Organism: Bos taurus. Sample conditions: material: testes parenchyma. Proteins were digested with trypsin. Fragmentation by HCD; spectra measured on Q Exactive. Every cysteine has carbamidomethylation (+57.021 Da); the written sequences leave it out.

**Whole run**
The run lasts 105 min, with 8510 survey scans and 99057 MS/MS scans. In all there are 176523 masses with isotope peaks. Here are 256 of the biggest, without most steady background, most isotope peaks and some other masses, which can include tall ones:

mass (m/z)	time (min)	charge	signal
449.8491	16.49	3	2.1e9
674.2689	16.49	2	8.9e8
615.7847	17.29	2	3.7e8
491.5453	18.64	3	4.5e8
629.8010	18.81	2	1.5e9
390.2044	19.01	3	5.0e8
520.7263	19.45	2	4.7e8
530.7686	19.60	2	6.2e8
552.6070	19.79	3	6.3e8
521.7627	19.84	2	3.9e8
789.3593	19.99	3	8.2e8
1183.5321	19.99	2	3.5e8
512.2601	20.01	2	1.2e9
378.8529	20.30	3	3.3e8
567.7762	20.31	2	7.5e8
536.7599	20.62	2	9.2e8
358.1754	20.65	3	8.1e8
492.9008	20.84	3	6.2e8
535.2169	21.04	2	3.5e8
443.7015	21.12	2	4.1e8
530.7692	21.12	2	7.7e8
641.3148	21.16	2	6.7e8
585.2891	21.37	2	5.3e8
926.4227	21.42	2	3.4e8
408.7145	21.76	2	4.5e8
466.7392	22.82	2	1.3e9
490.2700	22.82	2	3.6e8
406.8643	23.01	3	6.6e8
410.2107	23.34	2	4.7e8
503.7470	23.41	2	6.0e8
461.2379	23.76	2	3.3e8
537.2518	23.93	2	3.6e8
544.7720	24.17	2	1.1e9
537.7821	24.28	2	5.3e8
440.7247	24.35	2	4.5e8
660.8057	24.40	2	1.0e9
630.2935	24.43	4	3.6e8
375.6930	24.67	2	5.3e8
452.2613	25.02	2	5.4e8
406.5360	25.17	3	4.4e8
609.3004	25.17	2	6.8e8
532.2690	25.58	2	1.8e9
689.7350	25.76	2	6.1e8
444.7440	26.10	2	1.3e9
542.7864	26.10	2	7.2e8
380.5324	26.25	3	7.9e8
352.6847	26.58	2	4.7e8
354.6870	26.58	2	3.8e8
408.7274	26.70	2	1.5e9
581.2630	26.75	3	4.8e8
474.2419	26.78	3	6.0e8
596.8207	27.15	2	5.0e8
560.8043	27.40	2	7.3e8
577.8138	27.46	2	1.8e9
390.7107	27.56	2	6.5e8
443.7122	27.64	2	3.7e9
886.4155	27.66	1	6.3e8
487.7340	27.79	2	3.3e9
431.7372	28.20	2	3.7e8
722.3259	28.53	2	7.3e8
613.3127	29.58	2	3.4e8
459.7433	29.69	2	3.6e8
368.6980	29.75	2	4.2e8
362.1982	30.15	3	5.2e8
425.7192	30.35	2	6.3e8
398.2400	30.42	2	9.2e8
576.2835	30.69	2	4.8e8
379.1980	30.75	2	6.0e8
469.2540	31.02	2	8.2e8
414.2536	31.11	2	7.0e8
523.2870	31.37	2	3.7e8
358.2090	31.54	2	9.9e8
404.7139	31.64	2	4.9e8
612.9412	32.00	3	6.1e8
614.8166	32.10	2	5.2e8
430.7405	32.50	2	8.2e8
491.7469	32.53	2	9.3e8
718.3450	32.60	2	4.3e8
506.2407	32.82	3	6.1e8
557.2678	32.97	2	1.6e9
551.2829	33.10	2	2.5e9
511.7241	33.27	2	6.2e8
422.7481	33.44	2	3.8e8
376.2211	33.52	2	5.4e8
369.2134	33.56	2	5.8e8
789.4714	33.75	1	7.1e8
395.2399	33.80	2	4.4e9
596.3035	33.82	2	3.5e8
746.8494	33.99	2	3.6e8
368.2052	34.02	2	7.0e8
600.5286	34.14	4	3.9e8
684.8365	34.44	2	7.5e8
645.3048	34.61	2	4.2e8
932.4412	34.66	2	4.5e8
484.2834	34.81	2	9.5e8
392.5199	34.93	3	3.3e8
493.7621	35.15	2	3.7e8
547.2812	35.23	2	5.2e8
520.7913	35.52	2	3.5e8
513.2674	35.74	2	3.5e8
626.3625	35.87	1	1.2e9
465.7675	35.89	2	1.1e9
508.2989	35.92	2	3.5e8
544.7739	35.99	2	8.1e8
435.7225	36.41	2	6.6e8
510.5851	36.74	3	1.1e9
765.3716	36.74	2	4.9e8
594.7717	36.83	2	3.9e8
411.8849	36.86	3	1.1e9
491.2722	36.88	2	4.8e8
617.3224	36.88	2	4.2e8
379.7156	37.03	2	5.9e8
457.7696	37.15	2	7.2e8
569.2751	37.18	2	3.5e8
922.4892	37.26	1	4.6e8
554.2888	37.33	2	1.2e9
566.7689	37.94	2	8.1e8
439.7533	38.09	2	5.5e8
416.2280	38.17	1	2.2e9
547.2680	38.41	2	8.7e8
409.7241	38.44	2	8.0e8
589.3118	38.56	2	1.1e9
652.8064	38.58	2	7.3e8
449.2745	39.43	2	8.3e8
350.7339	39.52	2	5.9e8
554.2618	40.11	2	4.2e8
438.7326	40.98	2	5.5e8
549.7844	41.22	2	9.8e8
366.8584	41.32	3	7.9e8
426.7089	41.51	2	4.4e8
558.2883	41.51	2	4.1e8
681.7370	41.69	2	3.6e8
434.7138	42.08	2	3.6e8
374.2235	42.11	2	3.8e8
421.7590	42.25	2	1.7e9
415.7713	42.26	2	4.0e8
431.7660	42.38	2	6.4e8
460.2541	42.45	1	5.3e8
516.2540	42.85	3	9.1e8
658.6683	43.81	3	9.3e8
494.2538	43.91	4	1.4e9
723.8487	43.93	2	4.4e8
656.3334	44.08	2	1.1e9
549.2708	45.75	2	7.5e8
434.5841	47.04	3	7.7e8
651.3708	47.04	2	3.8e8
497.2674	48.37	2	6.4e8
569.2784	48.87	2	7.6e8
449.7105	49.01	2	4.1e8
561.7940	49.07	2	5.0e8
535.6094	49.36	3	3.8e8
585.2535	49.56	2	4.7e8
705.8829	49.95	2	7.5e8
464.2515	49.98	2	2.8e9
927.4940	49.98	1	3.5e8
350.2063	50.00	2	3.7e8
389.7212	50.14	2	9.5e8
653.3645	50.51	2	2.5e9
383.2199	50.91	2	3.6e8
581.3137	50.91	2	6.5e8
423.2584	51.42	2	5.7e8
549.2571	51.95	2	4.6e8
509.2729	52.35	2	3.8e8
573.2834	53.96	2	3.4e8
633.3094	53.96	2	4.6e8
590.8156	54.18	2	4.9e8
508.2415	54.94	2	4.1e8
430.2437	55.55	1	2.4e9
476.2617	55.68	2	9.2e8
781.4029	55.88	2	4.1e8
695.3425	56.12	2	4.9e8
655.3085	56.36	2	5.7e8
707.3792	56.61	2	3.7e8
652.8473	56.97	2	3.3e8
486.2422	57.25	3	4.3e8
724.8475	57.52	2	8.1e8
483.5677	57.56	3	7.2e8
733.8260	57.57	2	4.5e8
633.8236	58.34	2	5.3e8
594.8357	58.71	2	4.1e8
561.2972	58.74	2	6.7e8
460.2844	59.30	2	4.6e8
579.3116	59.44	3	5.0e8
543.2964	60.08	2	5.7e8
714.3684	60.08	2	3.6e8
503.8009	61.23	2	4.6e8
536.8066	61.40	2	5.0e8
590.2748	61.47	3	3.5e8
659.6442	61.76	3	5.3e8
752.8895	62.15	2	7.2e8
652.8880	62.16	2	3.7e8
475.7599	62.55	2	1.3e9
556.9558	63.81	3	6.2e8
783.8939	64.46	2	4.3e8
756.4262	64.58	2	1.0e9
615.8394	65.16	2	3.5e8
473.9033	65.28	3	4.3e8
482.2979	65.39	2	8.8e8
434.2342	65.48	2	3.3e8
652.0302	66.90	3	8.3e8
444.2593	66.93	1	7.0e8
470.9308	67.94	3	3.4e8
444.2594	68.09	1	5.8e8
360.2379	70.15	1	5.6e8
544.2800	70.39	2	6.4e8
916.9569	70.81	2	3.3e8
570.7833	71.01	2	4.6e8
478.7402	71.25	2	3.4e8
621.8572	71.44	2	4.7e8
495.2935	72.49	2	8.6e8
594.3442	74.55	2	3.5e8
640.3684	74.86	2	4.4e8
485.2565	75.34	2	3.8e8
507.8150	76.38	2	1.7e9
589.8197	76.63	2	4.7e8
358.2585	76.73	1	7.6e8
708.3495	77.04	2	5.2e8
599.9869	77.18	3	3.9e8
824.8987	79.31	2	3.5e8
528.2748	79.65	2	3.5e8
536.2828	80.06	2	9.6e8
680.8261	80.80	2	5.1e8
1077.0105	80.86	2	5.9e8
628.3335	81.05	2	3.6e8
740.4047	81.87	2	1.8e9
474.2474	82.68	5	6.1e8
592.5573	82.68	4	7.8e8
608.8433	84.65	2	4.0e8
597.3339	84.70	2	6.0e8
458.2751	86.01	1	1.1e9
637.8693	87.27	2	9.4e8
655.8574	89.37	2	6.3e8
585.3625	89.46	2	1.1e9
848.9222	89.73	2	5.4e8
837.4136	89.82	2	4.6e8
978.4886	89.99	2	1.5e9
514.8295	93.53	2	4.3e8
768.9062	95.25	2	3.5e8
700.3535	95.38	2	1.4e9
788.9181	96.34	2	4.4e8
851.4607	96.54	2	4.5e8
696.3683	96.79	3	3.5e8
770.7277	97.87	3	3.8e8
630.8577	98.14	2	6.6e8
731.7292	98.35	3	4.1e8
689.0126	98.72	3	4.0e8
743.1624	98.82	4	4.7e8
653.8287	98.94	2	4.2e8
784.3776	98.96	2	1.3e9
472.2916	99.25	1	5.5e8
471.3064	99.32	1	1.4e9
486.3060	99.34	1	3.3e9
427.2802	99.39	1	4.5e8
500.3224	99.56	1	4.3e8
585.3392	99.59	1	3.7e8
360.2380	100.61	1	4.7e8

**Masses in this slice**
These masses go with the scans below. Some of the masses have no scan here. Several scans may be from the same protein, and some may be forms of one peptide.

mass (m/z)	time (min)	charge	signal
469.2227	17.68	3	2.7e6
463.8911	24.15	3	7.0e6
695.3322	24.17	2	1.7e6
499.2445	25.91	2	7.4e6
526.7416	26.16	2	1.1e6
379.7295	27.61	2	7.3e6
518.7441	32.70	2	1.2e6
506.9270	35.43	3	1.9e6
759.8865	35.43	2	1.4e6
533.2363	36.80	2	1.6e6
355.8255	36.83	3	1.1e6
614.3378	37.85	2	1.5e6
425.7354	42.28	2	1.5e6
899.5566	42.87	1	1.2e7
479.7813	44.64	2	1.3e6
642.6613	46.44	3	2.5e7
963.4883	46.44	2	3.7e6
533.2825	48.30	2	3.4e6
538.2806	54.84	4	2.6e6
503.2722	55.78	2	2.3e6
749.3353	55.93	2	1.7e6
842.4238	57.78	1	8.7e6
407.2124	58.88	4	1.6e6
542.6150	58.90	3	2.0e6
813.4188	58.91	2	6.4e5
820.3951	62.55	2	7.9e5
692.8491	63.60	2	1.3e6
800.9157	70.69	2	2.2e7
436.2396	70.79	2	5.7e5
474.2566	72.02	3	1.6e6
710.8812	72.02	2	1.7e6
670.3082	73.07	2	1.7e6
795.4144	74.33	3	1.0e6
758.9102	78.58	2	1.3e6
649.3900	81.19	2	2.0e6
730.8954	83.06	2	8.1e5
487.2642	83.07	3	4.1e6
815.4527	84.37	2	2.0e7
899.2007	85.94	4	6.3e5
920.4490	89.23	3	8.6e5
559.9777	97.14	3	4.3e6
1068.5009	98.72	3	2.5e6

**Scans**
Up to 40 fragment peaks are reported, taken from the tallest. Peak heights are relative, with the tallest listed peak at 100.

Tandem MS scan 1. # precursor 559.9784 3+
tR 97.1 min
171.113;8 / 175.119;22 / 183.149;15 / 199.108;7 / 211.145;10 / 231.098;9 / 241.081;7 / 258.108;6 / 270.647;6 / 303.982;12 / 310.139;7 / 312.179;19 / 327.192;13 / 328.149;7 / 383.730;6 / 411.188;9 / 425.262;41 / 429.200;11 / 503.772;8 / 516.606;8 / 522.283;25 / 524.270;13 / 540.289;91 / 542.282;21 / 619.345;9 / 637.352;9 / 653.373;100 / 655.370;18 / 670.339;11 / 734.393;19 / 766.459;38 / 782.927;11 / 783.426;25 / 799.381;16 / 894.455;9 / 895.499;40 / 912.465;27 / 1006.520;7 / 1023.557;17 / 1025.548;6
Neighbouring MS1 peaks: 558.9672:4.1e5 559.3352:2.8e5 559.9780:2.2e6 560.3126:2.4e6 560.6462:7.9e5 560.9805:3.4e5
Top candidate: LPTETLQELLDLHR
P(correct): 99%
Protein: Kynurenine aminotransferase 3 (A0AAF6YGX9)
Ions assigned:
internal PT-CO	171.11
y1	175.12
a2	183.15
internal PT	199.11
b2	211.15
internal TE	231.10
internal QE	258.11
y4^2	270.65
internal PTE-H2O	310.14
y2	312.18
y5^2	327.19
internal PTE	328.15
y6^2	383.73
y3	425.26
internal PTET	429.20
y8-NH3^2	503.77
y4-H2O	522.28
b5-H2O	524.27
y4	540.29
b5	542.28
y10^2	619.35
b6-H2O	637.35
y5	653.37
b6	655.37
internal PTETLQ	670.34
y12^2	734.39
y6	766.46
y13^2	782.93
b7	783.43
b8-H2O	894.46
y7	895.50
b8	912.47
y8-NH3	1006.52
y8	1023.56
b9	1025.55

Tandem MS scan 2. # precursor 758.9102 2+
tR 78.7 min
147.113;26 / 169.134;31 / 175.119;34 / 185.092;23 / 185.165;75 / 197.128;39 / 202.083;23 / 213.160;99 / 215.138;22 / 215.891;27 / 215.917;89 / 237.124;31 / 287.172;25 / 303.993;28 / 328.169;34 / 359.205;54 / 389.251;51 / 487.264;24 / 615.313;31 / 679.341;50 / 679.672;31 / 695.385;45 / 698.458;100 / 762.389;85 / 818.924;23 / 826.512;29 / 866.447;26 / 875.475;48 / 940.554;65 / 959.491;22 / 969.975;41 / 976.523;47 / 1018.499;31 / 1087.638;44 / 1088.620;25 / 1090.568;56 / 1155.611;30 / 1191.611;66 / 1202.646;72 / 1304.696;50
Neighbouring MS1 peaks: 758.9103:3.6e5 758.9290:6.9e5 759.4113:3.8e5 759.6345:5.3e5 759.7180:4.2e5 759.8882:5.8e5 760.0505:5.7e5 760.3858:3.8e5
Top candidate: SGGIDFNQPLVITR
P(correct): 99%
Protein: PDZ and LIM domain protein 3 (PDLIM3, Q3SYZ8)
Ions assigned:
y1	175.12
b3	202.08
y3	389.25
y6	698.46
y7	826.51
y8	940.55
y9	1087.64
y10	1202.65

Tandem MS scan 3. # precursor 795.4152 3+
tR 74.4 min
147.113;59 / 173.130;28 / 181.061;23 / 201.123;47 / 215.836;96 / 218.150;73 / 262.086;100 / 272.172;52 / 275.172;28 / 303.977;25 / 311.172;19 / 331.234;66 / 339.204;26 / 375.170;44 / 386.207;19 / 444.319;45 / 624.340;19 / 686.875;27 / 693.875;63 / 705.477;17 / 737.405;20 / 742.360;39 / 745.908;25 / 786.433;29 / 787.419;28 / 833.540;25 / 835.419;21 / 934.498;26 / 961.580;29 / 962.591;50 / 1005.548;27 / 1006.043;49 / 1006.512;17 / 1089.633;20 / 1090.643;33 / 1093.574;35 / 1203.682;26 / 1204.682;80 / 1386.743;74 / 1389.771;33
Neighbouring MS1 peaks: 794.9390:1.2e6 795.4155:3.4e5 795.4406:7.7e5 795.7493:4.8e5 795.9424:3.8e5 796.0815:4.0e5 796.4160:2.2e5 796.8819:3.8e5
Top candidate: NM(ox)LPSTPLQPPVPNLHEDIQK
P(correct): 90%
Protein: Protein transport protein Sec24A (SEC24A, A6QNT8)
Ions assigned:
y1	147.11
b2	262.09
y2	275.17
b3-CH4SO	311.17
internal PLQ	339.20
b3	375.17
internal PSTPLQ	624.34
y12^2	693.88
b9-CH4SO	934.50
y18^2	1005.55
y18^2 M+1	1006.04
y9	1093.57
y12	1386.74
Likely also present: VTGQNQEQFLLLAK [z=2] - b2 201.12, y2 218.15, y3 331.23, b4 386.21, y4 444.32, y8 961.58, y9 1089.63, y10 1203.68

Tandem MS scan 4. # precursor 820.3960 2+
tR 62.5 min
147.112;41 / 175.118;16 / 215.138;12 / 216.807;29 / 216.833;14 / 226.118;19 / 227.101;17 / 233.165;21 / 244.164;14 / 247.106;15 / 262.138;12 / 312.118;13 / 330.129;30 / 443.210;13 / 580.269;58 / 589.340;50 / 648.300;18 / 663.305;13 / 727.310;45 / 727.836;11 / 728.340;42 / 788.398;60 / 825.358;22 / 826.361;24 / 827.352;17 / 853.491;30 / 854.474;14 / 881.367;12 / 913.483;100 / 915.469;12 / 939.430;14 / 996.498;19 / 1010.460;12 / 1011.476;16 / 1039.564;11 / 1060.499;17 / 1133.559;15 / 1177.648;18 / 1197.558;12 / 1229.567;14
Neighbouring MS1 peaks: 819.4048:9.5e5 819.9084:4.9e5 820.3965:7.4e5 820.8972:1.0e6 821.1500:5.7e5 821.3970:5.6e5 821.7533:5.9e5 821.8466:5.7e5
Top candidate: (ac)-ASEIHM(ox)PGPECLIK
P(correct): 90%
Protein: Kynurenine aminotransferase 3 (A0AAF6YGX9)
Ions assigned:
y1	147.11
b3-H2O	312.12
b3	330.13
b4	443.21
b5	580.27
b6-CH4SO	663.31
b6	727.31
b8	881.37
y8	913.48
y9	1060.50
y10	1197.56

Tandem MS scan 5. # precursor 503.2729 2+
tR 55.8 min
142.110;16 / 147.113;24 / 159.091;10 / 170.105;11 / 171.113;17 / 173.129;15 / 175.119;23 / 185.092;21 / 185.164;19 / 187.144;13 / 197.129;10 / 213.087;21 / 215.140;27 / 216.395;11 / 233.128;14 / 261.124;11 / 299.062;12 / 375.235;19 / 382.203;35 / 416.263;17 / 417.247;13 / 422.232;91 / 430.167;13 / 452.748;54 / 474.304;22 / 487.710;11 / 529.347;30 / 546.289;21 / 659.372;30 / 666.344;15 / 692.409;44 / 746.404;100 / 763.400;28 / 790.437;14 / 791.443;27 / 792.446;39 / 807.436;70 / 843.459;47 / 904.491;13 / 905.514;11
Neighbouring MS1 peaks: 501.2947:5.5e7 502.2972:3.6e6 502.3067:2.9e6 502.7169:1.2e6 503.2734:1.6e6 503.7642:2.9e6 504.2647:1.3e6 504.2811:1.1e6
Top candidate: TPDYLQIR
P(correct): 99%
Protein: Collagen beta(1-O)galactosyltransferase 2 (COLGALT2, F1N0V8)
Ions assigned:
a2	171.11
y1	175.12
y3	416.26
y7^2	452.75
y4	529.35
y5	692.41
y6	807.44
y7	904.49
Likely also present: YPSLELER [z=2] - b2 261.12, y3 417.25, y4 546.29, y5 659.37, y6 746.40, y7 843.46

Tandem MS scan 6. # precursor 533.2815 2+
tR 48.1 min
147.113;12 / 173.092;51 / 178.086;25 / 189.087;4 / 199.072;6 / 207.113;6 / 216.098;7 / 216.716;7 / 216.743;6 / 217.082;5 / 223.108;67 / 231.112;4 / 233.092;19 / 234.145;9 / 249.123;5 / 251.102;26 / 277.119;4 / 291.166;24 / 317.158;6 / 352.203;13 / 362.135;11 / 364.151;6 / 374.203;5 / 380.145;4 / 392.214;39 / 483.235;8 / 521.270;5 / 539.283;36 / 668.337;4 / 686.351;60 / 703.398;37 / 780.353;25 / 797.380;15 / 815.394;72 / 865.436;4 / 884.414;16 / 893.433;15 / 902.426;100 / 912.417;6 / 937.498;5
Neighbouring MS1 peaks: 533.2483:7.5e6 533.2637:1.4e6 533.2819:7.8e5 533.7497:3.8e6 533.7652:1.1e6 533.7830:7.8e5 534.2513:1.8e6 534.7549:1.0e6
Top candidate: GASFPSVSVSK
P(correct): 90%
Protein: LSM family member 14B (LSM14B, E1BEY9)
Ions assigned:
y1	147.11
b3	216.10
y2	234.15
y7^2	352.20
y7	703.40
y9	937.50
Likely also present: YSEFFTGSK [z=2] - b2 251.10, y3 291.17, b3 380.15, y4 392.21, y5 539.28, y6 686.35, y7 815.39, y8 902.43

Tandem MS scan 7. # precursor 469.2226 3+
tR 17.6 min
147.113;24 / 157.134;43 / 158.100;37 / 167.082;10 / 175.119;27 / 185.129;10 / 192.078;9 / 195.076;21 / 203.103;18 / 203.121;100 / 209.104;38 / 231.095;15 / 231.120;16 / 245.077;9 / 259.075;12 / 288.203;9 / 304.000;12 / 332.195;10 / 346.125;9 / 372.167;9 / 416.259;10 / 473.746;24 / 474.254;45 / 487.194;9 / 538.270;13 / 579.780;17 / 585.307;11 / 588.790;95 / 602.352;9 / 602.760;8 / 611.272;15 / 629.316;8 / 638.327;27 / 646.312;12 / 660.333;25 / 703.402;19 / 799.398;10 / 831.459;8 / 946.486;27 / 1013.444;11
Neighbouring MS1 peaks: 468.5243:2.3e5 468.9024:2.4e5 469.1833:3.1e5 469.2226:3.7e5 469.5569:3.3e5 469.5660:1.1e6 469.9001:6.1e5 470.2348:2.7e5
Top candidate: AIAHYDQQM(ox)GQK
P(correct): 90%
Protein: a variant or close relative of Kynurenine aminotransferase 3 (A0AAF6YGX9)
Ions assigned:
y1	147.11
a2	157.13
b2	185.13
y3	332.20
y10-NH3^2	602.76
y10^2	611.27
y8	1013.44
Likely also present: MVTEDQTKPTEK [z=3] - y5 602.35, y6 703.40, y7 831.46, y8 946.49

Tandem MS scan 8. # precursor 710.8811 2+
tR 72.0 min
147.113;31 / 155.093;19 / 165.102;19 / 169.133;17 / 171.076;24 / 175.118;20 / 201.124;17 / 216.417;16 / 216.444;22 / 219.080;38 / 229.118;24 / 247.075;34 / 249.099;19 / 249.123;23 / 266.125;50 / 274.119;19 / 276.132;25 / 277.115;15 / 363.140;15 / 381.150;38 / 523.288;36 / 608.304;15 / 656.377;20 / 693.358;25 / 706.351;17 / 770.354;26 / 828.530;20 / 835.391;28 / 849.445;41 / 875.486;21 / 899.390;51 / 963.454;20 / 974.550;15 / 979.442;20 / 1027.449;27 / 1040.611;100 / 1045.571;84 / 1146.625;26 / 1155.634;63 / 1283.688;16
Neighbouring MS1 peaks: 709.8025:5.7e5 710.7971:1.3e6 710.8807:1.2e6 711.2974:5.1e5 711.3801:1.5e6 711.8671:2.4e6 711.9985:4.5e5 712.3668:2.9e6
Top candidate: HQDPDSLIAGVIR
P(correct): 90%
Protein: TBC1 domain family member 17 (TBC1D17, F1N196)
Ions assigned:
y1	175.12
b2-NH3	249.10
b2	266.13
b3-H2O	363.14
b3	381.15
y8	828.53
y10	1040.61
y11	1155.63
y12	1283.69

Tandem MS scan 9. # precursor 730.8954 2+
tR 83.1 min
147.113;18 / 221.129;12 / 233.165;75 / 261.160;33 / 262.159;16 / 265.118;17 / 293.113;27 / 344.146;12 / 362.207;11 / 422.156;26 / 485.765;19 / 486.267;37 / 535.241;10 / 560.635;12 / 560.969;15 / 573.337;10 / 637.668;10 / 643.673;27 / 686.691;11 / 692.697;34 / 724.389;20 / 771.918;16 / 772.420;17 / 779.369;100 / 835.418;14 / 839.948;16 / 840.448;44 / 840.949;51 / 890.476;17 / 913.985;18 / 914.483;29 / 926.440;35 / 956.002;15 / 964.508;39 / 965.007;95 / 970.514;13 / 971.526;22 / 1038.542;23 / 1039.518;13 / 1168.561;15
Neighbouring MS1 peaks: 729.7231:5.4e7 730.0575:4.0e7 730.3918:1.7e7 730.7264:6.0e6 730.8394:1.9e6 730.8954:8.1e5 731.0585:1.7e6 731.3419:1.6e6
Top candidate: VDELITSAISHFK via the M+1 peak
P(correct): 30%
Other contenders: QLTKRTENQSQK - 5%
Different peptides fit this precursor.
Protein: Interferon-induced protein with tetratricopeptide repeats 5 (IFIT5, Q17QZ9), if the peptide is right
Ions assigned, assuming the first:
y1	147.11
b3	344.15
y8	890.48

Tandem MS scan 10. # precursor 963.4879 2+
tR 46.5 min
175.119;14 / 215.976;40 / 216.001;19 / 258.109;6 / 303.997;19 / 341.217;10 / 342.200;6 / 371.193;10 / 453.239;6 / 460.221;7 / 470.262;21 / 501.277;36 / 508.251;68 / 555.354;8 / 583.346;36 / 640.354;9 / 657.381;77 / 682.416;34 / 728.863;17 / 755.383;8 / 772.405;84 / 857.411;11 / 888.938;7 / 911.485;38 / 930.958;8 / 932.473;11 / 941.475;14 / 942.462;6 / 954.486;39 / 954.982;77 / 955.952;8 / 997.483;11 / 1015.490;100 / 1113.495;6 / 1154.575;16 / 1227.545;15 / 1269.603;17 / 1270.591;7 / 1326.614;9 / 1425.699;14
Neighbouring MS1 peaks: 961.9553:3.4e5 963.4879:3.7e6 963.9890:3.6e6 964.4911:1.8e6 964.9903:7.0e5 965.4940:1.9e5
Top candidate: VLQELVNDGADDRPAGTR
P(correct): 99%
Protein: PDZ and LIM domain protein 3 (PDLIM3, Q3SYZ8)
Ions assigned:
y1	175.12
internal QE	258.11
b3	341.22
internal LQE	371.19
b4-NH3	453.24
b4	470.26
y5	501.28
y10^2	508.25
a5	555.35
b5	583.35
y6-NH3	640.35
y6	657.38
b6	682.42
y14^2	728.86
y7-NH3	755.38
y7	772.41
y16^2	857.41
b8	911.49
parent-H2O^2	954.49
parent-NH3^2	954.98
y10-H2O	997.48
y10	1015.49
y11-NH3	1113.50
b11	1154.58
y12-NH3	1227.55
b12	1269.60
y13-NH3	1326.61
b13	1425.70

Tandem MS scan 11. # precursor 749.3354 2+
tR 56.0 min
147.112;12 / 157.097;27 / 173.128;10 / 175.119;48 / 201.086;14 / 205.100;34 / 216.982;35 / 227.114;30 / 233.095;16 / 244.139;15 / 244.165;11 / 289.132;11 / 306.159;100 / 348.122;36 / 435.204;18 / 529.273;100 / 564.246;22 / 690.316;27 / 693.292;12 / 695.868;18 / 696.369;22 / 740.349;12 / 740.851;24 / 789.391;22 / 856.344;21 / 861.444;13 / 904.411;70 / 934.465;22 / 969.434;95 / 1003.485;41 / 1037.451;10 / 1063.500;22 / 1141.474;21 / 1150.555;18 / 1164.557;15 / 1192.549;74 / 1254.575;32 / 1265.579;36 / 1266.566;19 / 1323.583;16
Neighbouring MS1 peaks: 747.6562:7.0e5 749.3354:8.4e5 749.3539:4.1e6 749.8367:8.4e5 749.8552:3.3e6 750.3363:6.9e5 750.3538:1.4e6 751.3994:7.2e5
Top candidate: TMDFVDVNESNAR
P(correct): 99%
Protein: Glutamine amidotransferase-like class 1 domain-containing protein 1 (GATD1, Q29RZ1)
Ions assigned:
y1	175.12
a2	205.10
b2	233.10
b3	348.12
y6	690.32
y7	789.39
y8	904.41
y9	1003.49
y10	1150.56
y11	1265.58

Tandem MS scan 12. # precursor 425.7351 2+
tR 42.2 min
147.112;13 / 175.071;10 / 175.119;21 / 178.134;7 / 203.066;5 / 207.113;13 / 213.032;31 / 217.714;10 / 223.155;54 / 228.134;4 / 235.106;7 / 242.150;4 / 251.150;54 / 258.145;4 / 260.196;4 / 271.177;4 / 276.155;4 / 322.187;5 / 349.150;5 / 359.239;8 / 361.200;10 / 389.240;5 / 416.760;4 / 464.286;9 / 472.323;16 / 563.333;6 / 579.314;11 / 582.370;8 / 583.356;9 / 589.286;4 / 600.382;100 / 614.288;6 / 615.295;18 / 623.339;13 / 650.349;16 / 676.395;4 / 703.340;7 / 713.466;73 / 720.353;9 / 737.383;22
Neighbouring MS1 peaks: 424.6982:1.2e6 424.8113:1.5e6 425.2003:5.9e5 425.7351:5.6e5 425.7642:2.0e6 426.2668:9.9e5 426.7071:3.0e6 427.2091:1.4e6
Top candidate: INSFLEK
P(correct): 85%
Protein: S1 RNA-binding domain-containing protein 1 (SRBD1, G3N3X2)
Ions assigned:
y1	147.11
b2	228.13
y2-H2O	258.15
y2	276.16
y3	389.24
y5	623.34
y6-NH3	720.35
y6	737.38

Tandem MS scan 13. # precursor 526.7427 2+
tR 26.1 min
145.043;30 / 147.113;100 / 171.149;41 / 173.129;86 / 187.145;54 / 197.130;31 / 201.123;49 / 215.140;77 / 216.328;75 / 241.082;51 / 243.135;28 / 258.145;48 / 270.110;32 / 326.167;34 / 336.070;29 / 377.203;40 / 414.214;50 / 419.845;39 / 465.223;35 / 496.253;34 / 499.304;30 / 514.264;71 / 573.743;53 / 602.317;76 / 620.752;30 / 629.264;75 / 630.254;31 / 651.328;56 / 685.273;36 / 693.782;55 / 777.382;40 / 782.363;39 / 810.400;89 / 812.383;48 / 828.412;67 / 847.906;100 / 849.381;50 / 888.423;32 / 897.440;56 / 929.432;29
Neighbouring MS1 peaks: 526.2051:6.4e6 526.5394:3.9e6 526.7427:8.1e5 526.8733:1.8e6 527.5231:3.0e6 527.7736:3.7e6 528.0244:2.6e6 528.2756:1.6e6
Top candidate: M(ox)QEEMQIK
P(correct): 90%
Protein: Kynurenine aminotransferase 3 (A0AAF6YGX9)
Ions assigned:
y1	147.11
y6	777.38
y7-NH3	888.42

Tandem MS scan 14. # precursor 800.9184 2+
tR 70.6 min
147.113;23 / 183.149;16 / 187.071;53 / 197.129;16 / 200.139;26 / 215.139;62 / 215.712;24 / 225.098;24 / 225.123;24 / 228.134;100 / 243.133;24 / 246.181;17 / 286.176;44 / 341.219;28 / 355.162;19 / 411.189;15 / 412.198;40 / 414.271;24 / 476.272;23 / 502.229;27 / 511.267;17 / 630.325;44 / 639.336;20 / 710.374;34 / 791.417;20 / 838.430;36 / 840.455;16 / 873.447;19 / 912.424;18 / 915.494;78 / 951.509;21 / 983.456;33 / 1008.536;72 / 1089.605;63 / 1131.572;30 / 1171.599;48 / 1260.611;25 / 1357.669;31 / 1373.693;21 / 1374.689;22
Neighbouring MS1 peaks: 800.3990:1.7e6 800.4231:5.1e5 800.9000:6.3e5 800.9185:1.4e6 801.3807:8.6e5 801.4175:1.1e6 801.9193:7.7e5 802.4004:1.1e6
Top candidate: INLESEPQEFKPIG
P(correct): 90%
Protein: PDZ and LIM domain protein 3 (PDLIM3, Q3SYZ8)
Ions assigned:
a2	200.14
b2	228.13
y3	286.18
b3	341.22
internal EPQ	355.16
y4	414.27
internal PQEF	502.23
internal PQEFK	630.33
y8	915.49
y10	1131.57
y11	1260.61
y12	1373.69
y12 M+1	1374.69

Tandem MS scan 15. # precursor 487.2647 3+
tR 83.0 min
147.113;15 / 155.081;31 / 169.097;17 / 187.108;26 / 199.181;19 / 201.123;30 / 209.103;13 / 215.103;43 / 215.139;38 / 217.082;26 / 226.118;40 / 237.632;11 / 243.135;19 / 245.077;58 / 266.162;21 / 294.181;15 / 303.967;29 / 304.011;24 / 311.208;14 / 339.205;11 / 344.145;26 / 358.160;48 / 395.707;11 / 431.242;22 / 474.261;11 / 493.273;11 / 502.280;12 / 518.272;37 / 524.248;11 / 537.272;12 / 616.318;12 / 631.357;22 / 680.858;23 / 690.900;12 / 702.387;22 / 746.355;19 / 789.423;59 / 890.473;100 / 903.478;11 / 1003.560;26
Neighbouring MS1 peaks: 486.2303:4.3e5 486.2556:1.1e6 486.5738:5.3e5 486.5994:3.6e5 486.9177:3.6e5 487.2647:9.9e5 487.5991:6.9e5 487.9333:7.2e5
Top candidate: VDELITSAISHFK
P(correct): 99%
Protein: Interferon-induced protein with tetratricopeptide repeats 5 (IFIT5, Q17QZ9)
Ions assigned:
y1	147.11
a2	187.11
internal IS	201.12
b2	215.10
internal IT	215.14
internal DE-CO	217.08
internal EL	243.14
internal DE	245.08
y2	294.18
b3	344.15
internal DEL	358.16
y3	431.24
y9-H2O^2	493.27
y9^2	502.28
y4	518.27
y5	631.36
y12^2	680.86
y6	702.39
y7	789.42
y8	890.47
y9	1003.56

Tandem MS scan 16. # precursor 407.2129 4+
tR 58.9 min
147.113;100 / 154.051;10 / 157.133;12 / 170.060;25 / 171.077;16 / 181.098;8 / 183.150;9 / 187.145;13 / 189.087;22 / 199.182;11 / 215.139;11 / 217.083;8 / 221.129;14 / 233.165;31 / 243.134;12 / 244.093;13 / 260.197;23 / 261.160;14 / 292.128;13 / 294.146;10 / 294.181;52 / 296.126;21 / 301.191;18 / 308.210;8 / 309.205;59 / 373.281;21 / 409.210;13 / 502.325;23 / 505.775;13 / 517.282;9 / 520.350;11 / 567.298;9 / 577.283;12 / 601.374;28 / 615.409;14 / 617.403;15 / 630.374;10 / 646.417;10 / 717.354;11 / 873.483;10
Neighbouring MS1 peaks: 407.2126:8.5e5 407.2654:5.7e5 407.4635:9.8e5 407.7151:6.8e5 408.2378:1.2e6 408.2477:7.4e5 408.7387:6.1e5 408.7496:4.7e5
Top candidate: SENTAIHHYLEALK
P(correct): 90%
Protein: Interferon-induced protein with tetratricopeptide repeats 5 (IFIT5, Q17QZ9)
Ions assigned:
y1	147.11
a2	189.09
b2	217.08
y2	260.20
y8^2	505.78
y7	873.48

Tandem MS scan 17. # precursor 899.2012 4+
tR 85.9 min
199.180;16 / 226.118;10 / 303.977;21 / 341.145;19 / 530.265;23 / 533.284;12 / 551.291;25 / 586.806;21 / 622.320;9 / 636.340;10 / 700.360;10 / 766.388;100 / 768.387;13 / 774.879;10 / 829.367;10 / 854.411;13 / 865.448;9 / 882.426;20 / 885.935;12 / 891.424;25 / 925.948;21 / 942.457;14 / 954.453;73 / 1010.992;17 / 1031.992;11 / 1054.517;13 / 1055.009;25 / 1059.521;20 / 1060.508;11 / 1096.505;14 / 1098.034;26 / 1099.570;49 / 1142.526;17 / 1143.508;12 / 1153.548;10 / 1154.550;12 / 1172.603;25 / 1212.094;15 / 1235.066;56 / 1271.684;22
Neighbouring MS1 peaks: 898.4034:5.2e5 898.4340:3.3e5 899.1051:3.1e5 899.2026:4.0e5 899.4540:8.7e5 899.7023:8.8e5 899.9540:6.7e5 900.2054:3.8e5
Top candidate: AQHTLPQDPAIVQSSLGSGSASSFQPHVPYSPFR
P(correct): 90%
Protein: LSM family member 14B (LSM14B, E1BEY9)
Ions assigned:
internal PQ	226.12
internal PQD	341.15
b10^2	530.27
b5-H2O	533.28
b5	551.29
b11^2	586.81
internal PQDPAI	622.32
b12^2	636.34
b13^2	700.36
y6	766.39
y13^2	774.88
y7	865.45
y16^2	882.43
b8	891.42
y17^2	925.95
y18^2	954.45
y19^2	1010.99
y20^2	1054.52
b10	1059.52
y21^2	1098.03
y9	1099.57
y22-NH3^2	1153.55
b11	1172.60
b12	1271.68

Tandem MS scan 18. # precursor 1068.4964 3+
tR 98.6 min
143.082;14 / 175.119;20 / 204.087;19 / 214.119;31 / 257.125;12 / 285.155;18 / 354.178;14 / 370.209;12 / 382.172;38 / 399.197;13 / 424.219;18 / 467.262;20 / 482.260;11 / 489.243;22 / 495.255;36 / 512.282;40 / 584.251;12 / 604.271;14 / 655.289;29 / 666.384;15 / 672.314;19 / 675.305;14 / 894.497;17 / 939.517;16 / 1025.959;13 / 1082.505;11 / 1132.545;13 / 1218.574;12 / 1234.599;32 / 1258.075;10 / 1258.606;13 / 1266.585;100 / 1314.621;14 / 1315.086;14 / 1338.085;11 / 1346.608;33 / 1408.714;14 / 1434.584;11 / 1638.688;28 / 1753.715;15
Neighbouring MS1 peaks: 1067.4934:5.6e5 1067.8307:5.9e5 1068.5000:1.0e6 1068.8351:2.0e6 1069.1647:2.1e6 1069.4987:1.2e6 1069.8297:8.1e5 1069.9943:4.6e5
Top candidate: AAAANLCPGDVILAIDGFGTESM(ox)THADAQDR
P(correct): 99%
Protein: PDZ and LIM domain protein 3 (PDLIM3, Q3SYZ8)
Ions assigned:
b2	143.08
y1	175.12
b3	214.12
internal AAN	257.13
b4	285.16
internal AANL	370.21
b5-NH3	382.17
b5	399.20
internal PGDVI	482.26
y4	489.24
b6-NH3	495.26
b6	512.28
y5	604.27
b7-NH3	655.29
b7	672.31
y6	675.31
y19^2	1025.96
y20^2	1082.51
y24-NH3^2	1258.08
y24^2	1266.59
y25-NH3^2	1338.09
y25^2	1346.61
y13	1434.58
y15	1638.69
y16	1753.72

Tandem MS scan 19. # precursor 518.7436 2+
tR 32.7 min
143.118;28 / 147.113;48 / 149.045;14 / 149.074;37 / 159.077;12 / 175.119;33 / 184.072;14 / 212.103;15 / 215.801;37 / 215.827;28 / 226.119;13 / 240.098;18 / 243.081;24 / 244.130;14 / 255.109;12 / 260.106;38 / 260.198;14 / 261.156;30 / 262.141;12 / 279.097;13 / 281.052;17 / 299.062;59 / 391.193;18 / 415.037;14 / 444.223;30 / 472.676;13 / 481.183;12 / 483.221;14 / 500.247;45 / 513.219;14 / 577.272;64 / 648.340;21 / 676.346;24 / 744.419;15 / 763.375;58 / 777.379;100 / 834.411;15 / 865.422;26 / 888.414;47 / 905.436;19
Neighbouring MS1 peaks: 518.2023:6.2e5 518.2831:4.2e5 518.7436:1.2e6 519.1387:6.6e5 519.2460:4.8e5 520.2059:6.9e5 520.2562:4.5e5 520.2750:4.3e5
Top candidate: MQEEMQIK
P(correct): 99%
Protein: Kynurenine aminotransferase 3 (A0AAF6YGX9)
Ions assigned:
y1	147.11
b2-NH3	243.08
b2	260.11
y2	260.20
y7-H2O^2	444.22
y5	648.34
y6	777.38
y7-NH3	888.41
y7	905.44
Likely also present: GGSASVWSER [z=2] - y1 175.12, y3 391.19, y4 577.27, y6 763.38, y7 834.41

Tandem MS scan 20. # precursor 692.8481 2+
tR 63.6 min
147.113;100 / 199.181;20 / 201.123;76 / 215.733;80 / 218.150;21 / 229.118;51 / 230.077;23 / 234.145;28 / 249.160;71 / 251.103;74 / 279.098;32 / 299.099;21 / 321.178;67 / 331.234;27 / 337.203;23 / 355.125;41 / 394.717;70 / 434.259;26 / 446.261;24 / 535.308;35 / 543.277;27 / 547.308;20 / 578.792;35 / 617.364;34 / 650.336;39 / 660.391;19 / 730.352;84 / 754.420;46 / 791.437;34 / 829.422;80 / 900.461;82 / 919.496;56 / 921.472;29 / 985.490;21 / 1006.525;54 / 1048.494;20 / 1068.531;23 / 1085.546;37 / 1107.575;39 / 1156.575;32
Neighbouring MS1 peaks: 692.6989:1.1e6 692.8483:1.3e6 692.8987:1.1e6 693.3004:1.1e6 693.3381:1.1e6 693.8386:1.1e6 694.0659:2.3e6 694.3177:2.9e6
Top candidate: no peptide assigned
A peptide near this m/z would explain some peaks: DYTSGAMLTGELK [z=2] - y1 147.11, b2 279.10, y4 446.26, y5 547.31, y6 660.39, y7 791.44, y9 919.50, y10 1006.53, y11 1107.58

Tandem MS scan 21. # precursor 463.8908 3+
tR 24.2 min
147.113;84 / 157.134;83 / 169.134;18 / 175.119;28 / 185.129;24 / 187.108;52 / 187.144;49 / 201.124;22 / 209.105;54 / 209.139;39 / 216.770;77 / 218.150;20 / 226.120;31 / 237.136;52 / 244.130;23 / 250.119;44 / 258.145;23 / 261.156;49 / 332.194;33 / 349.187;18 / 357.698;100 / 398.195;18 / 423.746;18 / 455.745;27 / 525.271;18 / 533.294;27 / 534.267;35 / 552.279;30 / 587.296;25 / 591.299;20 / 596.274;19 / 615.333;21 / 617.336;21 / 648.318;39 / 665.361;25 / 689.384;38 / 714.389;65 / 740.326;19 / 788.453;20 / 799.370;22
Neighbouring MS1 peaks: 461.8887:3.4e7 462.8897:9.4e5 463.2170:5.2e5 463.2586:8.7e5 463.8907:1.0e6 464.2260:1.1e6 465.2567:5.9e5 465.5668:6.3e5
Relative to scan 7, this peptide measures about 16.00 Da lighter. Recurring here: scan 7's b2, y1 and y3.
Top candidate: AIAHYDQQMGQK
P(correct): 90%
Protein: a variant or close relative of Kynurenine aminotransferase 3 (A0AAF6YGX9)
Ions assigned:
y1	147.11
a2	157.13
b2	185.13
y2-NH3	258.15
y3	332.19
y5	591.30
b7	799.37

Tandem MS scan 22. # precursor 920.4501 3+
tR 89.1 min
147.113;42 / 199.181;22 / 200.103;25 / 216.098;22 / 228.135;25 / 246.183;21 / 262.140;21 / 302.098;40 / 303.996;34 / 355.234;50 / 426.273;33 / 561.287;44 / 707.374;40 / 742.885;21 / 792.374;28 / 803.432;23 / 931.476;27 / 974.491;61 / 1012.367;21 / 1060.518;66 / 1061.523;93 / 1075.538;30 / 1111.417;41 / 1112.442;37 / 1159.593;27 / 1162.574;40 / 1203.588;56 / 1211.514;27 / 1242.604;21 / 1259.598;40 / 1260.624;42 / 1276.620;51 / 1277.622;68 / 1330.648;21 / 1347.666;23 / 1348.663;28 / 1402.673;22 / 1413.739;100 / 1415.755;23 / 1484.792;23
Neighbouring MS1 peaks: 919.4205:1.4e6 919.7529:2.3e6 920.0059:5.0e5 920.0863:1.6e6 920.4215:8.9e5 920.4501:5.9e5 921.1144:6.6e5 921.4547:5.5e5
Top candidate: VPTHIVDYSETEQTVEELQGEIDK
P(correct): 90%
Protein: Mitochondrial Rho GTPase 2 (RHOT2, Q5E9M9)
Ions assigned:
y1	147.11
y2	262.14
y5	561.29
b14-NH3^2	792.37
y8	931.48
y9	1060.52
y10	1159.59
b11	1242.60
y11	1260.62
y23^2	1330.65

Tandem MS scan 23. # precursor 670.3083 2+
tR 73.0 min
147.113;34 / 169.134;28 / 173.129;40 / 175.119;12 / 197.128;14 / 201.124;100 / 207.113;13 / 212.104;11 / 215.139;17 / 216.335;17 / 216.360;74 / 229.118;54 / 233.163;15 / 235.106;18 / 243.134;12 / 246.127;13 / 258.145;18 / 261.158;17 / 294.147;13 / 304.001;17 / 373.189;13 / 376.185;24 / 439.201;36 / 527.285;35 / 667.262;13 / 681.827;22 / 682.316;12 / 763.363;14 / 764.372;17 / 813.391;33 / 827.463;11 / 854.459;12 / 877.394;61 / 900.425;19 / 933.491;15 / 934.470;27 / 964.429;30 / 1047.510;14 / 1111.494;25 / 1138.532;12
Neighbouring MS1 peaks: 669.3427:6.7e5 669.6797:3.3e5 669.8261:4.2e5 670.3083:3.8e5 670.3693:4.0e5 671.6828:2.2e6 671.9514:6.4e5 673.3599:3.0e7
Top candidate: DIFSPLEEDM(ox)K
P(correct): 99%
Protein: a variant or close relative of Kynurenine aminotransferase 3 (A0AAF6YGX9)
Ions assigned:
y1	147.11
a2	201.12
b2	229.12
y2	294.15
b3	376.19
y7^2	439.20
y5	667.26
y7-CH4SO	813.39
y7	877.39
y8-CH4SO	900.43
y8	964.43
y9	1111.49

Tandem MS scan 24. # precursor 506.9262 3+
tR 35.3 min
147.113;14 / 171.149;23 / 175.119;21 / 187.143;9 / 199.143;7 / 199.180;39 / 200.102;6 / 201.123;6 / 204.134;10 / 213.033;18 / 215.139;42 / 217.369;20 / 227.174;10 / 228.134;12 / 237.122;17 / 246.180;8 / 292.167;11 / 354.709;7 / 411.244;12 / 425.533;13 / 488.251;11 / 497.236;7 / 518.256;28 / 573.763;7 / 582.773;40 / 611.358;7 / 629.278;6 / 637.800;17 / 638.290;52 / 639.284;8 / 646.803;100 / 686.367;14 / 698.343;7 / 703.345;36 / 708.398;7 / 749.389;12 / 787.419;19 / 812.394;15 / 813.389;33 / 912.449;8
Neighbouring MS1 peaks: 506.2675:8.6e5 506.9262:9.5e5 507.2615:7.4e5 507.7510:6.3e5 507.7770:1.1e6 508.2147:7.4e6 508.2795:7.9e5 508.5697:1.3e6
Top candidate: LLQEGFQEENRR
P(correct): 90%
Protein: a variant or close relative of Kynurenine aminotransferase 3 (A0AAF6YGX9)
Ions assigned:
y1	175.12
a2	199.18
b2	227.17
y8^2	518.26
y9-H2O^2	573.76
y9^2	582.77
y10-H2O^2	637.80
y10-NH3^2	638.29
y10^2	646.80
y5	703.35
y6-H2O	813.39

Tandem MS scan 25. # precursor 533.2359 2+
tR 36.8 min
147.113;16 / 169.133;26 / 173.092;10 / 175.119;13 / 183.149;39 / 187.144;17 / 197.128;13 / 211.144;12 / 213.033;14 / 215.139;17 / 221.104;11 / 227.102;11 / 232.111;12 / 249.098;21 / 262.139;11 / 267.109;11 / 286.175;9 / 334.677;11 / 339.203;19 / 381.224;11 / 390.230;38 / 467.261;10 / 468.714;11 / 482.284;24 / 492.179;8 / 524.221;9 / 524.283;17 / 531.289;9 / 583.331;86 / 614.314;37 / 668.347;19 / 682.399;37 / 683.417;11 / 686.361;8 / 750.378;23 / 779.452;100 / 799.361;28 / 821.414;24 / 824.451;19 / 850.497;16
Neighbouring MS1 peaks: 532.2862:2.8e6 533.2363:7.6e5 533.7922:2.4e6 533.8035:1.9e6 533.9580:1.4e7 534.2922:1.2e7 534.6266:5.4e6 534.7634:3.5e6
Top candidate: EHGADFFDK
P(correct): 90%
Protein: BRISC complex subunit Abraxas 2 (ABRAXAS2, A6QLR3)
Ions assigned:
y1	147.11
b2-H2O	249.10
y2	262.14
b2	267.11
y8^2	468.71
b5-H2O	492.18
y7	799.36

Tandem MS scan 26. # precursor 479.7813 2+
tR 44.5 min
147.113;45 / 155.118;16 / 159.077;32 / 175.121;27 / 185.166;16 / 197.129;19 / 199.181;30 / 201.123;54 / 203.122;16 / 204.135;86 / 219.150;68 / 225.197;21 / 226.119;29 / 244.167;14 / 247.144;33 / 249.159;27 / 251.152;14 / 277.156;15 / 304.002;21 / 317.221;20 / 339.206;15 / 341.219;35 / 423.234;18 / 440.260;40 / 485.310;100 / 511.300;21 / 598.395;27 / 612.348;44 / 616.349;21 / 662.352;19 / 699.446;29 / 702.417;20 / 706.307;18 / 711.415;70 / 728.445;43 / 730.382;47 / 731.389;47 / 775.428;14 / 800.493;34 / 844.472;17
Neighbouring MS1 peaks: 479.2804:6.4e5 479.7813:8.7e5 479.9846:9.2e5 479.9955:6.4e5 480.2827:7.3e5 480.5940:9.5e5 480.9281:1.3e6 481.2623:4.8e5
Top candidate: SATTLPQLK
P(correct): 95%
Protein: DNA ligase (LIG3, F1MQY1)
Ions assigned:
y1	147.11
b2	159.08
internal LPQ	339.21
y6-H2O^2	341.22
y4	485.31
y5	598.40
y6	699.45
y7	800.49

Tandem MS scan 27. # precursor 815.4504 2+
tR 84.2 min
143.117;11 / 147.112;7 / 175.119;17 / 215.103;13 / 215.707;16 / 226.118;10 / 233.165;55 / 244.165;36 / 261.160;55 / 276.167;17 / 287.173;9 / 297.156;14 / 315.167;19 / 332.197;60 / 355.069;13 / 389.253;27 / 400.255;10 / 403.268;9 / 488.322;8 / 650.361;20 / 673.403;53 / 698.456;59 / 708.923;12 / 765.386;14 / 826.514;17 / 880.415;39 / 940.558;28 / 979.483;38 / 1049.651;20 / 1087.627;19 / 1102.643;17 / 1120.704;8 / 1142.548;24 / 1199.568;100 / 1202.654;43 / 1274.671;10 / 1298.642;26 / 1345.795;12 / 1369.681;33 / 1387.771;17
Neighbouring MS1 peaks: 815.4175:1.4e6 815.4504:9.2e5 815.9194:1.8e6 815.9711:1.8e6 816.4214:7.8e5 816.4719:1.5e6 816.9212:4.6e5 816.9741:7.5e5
Relative to scan 2, this peptide measures about 113.08 Da heavier. Shared peaks include that scan's y1, y3, y6, y7, y8, y9 and y10. Shifted by that mass: that scan's b3 to 315.17 (b4 here).
Top candidate: LSGGIDFNQPLVITR
P(correct): 99%
Protein: PDZ and LIM domain protein 3 (PDLIM3, Q3SYZ8)
Ions assigned:
y1	175.12
y2	276.17
a4	287.17
b4-H2O	297.16
b4	315.17
y3	389.25
y4	488.32
y6	698.46
y7	826.51
y8	940.56
y9	1087.63
y10	1202.65
Likely also present: FIAVGYVDDTQFVR [z=2] - b2 261.16, b3 332.20, y5 650.36, y6 765.39, y7 880.42, y8 979.48, y9 1142.55, y10 1199.57, y11 1298.64, y12 1369.68

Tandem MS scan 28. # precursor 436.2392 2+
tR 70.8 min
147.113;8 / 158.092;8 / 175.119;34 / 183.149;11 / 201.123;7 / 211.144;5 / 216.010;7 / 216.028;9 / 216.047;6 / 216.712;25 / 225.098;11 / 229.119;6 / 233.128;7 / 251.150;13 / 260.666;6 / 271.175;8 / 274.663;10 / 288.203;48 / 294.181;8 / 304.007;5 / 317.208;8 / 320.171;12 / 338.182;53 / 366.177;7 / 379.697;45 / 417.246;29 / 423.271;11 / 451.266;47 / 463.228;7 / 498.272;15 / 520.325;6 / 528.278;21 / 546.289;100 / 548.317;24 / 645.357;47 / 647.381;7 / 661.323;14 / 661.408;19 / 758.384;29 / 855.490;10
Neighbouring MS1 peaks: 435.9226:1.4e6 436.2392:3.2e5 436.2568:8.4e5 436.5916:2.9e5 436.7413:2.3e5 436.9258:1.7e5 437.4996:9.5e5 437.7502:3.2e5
Top candidate: IPYGFFK
P(correct): 98%
Protein: Sulfhydryl oxidase (QSOX1, F1MM32)
Ions assigned:
y1	147.11
a2	183.15
b2	211.14
y2	294.18
y6^2	379.70
y4	498.27
y6	758.38
Likely also present: ISHLPLVEELR [z=3] - y1 175.12, b2 201.12, y2 288.20, b3 338.18, y3 417.25, b4 451.27, y4 546.29, b5 548.32, y5 645.36, b6 661.41, y7 855.49

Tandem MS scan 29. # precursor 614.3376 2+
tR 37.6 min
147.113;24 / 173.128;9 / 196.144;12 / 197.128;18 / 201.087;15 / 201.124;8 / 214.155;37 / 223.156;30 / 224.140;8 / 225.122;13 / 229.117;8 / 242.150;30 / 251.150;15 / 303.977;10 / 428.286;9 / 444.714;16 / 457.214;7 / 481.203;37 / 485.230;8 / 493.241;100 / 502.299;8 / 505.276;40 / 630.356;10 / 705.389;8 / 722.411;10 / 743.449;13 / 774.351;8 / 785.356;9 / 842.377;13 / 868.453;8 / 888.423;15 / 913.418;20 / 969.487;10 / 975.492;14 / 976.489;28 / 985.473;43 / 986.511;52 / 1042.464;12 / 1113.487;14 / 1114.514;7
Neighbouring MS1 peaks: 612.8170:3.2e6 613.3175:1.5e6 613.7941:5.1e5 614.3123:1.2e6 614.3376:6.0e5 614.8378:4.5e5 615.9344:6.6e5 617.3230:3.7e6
Top candidate: LQNEIQNLQK
P(correct): 99%
Protein: Kynurenine aminotransferase 3 (A0AAF6YGX9)
Ions assigned:
y1	147.11
a2	214.16
b2-H2O	224.14
b2-NH3	225.12
b2	242.15
b4	485.23
y4	502.30
y5	630.36
y6	743.45
y8-NH3	969.49

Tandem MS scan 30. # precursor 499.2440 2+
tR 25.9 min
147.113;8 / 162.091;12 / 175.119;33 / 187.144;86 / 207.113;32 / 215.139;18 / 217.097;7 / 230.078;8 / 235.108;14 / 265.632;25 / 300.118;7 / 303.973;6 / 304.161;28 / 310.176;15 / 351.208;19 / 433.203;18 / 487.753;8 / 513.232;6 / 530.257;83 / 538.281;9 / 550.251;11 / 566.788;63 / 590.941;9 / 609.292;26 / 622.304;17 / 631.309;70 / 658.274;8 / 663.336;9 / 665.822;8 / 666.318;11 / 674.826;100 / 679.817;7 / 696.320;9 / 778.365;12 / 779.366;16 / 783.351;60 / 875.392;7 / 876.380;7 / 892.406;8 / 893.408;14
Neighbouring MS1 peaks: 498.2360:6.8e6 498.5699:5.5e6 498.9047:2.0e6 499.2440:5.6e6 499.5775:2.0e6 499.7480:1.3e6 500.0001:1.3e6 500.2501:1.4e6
Top candidate: TLSSPSDYK
P(correct): 99%
Protein: Interferon-induced protein with tetratricopeptide repeats 5 (IFIT5, Q17QZ9)
Ions assigned:
y1	147.11
a2	187.14
b2	215.14
internal PSD	300.12
y2	310.18
y5	609.29
y6	696.32
y7	783.35

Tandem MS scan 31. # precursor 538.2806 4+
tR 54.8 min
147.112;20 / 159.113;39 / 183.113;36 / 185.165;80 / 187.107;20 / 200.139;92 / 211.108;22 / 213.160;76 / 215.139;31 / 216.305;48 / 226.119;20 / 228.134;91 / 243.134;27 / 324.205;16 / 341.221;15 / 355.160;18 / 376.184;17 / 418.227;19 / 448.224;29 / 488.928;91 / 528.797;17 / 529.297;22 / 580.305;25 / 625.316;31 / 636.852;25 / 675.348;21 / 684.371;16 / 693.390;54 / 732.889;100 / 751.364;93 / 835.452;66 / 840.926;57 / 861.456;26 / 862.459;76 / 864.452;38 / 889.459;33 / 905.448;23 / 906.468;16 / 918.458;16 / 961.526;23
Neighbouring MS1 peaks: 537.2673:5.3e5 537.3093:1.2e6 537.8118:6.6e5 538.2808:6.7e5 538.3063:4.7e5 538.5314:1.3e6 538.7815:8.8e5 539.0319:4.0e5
Compared with scan 14, this peptide measures about 549.27 Da heavier. The peaks in common include that scan's b2 and b3. Moved by the same mass: that scan's y3 to 835.45 (y8 here).
Top candidate: INLESEPQEFKPIGAAHNR
P(correct): 90%
Protein: PDZ and LIM domain protein 3 (PDLIM3, Q3SYZ8)
Ions assigned:
a2	200.14
b2-NH3	211.11
internal LE-CO	215.14
internal PQ	226.12
b2	228.13
internal LE	243.13
b3	341.22
internal EPQ	355.16
y8^2	418.23
y13^3	488.93
y6	625.32
y13^2	732.89
y8	835.45
y15^2	840.93
y16^2	905.45

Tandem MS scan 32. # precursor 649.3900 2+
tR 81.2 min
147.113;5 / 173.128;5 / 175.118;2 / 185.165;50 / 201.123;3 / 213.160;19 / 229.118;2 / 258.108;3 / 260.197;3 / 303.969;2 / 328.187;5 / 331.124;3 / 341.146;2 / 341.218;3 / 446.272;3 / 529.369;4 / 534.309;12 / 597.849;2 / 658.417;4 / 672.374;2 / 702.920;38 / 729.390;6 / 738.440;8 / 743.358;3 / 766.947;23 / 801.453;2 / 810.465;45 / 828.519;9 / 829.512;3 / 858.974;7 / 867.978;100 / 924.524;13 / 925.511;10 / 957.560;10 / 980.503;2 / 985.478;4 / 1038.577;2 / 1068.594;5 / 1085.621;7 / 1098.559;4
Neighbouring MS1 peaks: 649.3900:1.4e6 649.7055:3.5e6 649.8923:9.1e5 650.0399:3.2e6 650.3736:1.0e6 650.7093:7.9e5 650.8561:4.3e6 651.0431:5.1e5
Top candidate: VIQEGLEGLVLK
P(correct): 99%
Protein: DNA ligase (LIG3, F1MQY1)
Ions assigned:
y1	147.11
a2	185.17
b2	213.16
y2	260.20
b3	341.22
y5	529.37
y10-H2O^2	534.31
y6	658.42
y8	828.52
y9	957.56
b10	1038.58
y10-NH3	1068.59
y10	1085.62
Likely also present: VLDSGAPIRIPVGPETLGR [z=3] - y1 175.12, b3 328.19, y4 446.27, y7 729.39, y9 925.51

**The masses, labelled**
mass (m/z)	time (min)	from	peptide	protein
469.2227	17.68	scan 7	AIAHYDQQM(ox)GQK	a variant or close relative of Kynurenine aminotransferase 3 (A0AAF6YGX9)
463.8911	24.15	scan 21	AIAHYDQQMGQK	a variant or close relative of Kynurenine aminotransferase 3 (A0AAF6YGX9)
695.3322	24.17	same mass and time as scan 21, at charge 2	AIAHYDQQMGQK	a variant or close relative of Kynurenine aminotransferase 3 (A0AAF6YGX9)
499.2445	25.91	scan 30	TLSSPSDYK	IFIT5
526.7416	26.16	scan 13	M(ox)QEEMQIK	Kynurenine aminotransferase 3 (A0AAF6YGX9)
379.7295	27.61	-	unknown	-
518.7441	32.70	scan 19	MQEEMQIK	Kynurenine aminotransferase 3 (A0AAF6YGX9)
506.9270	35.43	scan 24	LLQEGFQEENRR	a variant or close relative of Kynurenine aminotransferase 3 (A0AAF6YGX9)
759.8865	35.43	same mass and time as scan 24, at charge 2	LLQEGFQEENRR	a variant or close relative of Kynurenine aminotransferase 3 (A0AAF6YGX9)
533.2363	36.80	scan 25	EHGADFFDK	ABRAXAS2
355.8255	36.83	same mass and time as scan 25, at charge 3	EHGADFFDK	ABRAXAS2
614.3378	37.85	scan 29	LQNEIQNLQK	Kynurenine aminotransferase 3 (A0AAF6YGX9)
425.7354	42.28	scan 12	INSFLEK	SRBD1
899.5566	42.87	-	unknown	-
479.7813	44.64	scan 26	SATTLPQLK	LIG3
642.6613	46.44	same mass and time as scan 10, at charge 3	VLQELVNDGADDRPAGTR	PDLIM3
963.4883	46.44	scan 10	VLQELVNDGADDRPAGTR	PDLIM3
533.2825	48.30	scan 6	GASFPSVSVSK	LSM14B
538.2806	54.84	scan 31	INLESEPQEFKPIGAAHNR	PDLIM3
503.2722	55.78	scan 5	TPDYLQIR	COLGALT2
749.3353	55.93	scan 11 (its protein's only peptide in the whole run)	TMDFVDVNESNAR	GATD1 (rests on one peptide)
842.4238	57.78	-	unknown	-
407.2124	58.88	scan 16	SENTAIHHYLEALK	IFIT5
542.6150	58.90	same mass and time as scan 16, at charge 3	SENTAIHHYLEALK	IFIT5
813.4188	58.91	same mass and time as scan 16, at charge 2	SENTAIHHYLEALK	IFIT5
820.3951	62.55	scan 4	(ac)-ASEIHM(ox)PGPECLIK	Kynurenine aminotransferase 3 (A0AAF6YGX9)
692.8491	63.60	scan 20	unknown	-
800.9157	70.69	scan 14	INLESEPQEFKPIG	PDLIM3
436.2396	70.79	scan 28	IPYGFFK	QSOX1
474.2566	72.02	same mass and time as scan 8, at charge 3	HQDPDSLIAGVIR	TBC1D17
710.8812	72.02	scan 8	HQDPDSLIAGVIR	TBC1D17
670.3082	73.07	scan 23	DIFSPLEEDM(ox)K	a variant or close relative of Kynurenine aminotransferase 3 (A0AAF6YGX9)
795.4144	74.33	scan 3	NM(ox)LPSTPLQPPVPNLHEDIQK	SEC24A
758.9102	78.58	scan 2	SGGIDFNQPLVITR	PDLIM3
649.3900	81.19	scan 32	VIQEGLEGLVLK	LIG3
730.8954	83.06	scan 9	VDELITSAISHFK via the M+1 peak (only a guess)	IFIT5, if the peptide is right
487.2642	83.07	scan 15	VDELITSAISHFK	IFIT5
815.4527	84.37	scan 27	LSGGIDFNQPLVITR	PDLIM3
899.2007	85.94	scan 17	AQHTLPQDPAIVQSSLGSGSASSFQPHVPYSPFR	LSM14B
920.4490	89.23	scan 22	VPTHIVDYSETEQTVEELQGEIDK	RHOT2
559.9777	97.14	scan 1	LPTETLQELLDLHR	Kynurenine aminotransferase 3 (A0AAF6YGX9)
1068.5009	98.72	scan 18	AAAANLCPGDVILAIDGFGTESM(ox)THADAQDR	PDLIM3

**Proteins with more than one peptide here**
- Scans 1, 4, 7, 13, 19, 21, 23, 24 and 29: 7 peptides of Kynurenine aminotransferase 3 (A0AAF6YGX9) or of its close relatives.
- Scans 2, 10, 14, 18, 27 and 31: 6 peptides of PDZ and LIM domain protein 3 (PDLIM3, Q3SYZ8). These scans cover residues 17-31, 38-68, 103-121 and 207-224 of its 316 residues.
- Scans 6 and 17: 2 peptides of LSM family member 14B (LSM14B, E1BEY9). These scans cover residues 85-118 and 182-192 of its 424 residues.
- Scans 15, 16 and 30: 3 peptides of Interferon-induced protein with tetratricopeptide repeats 5 (IFIT5, Q17QZ9). These scans cover residues 126-134, 316-328 and 392-405 of its 482 residues. Scan 9 may belong here too.
- Scans 26 and 32: 2 peptides of DNA ligase (LIG3, F1MQY1). These scans cover residues 651-662 and 820-828 of its 1025 residues.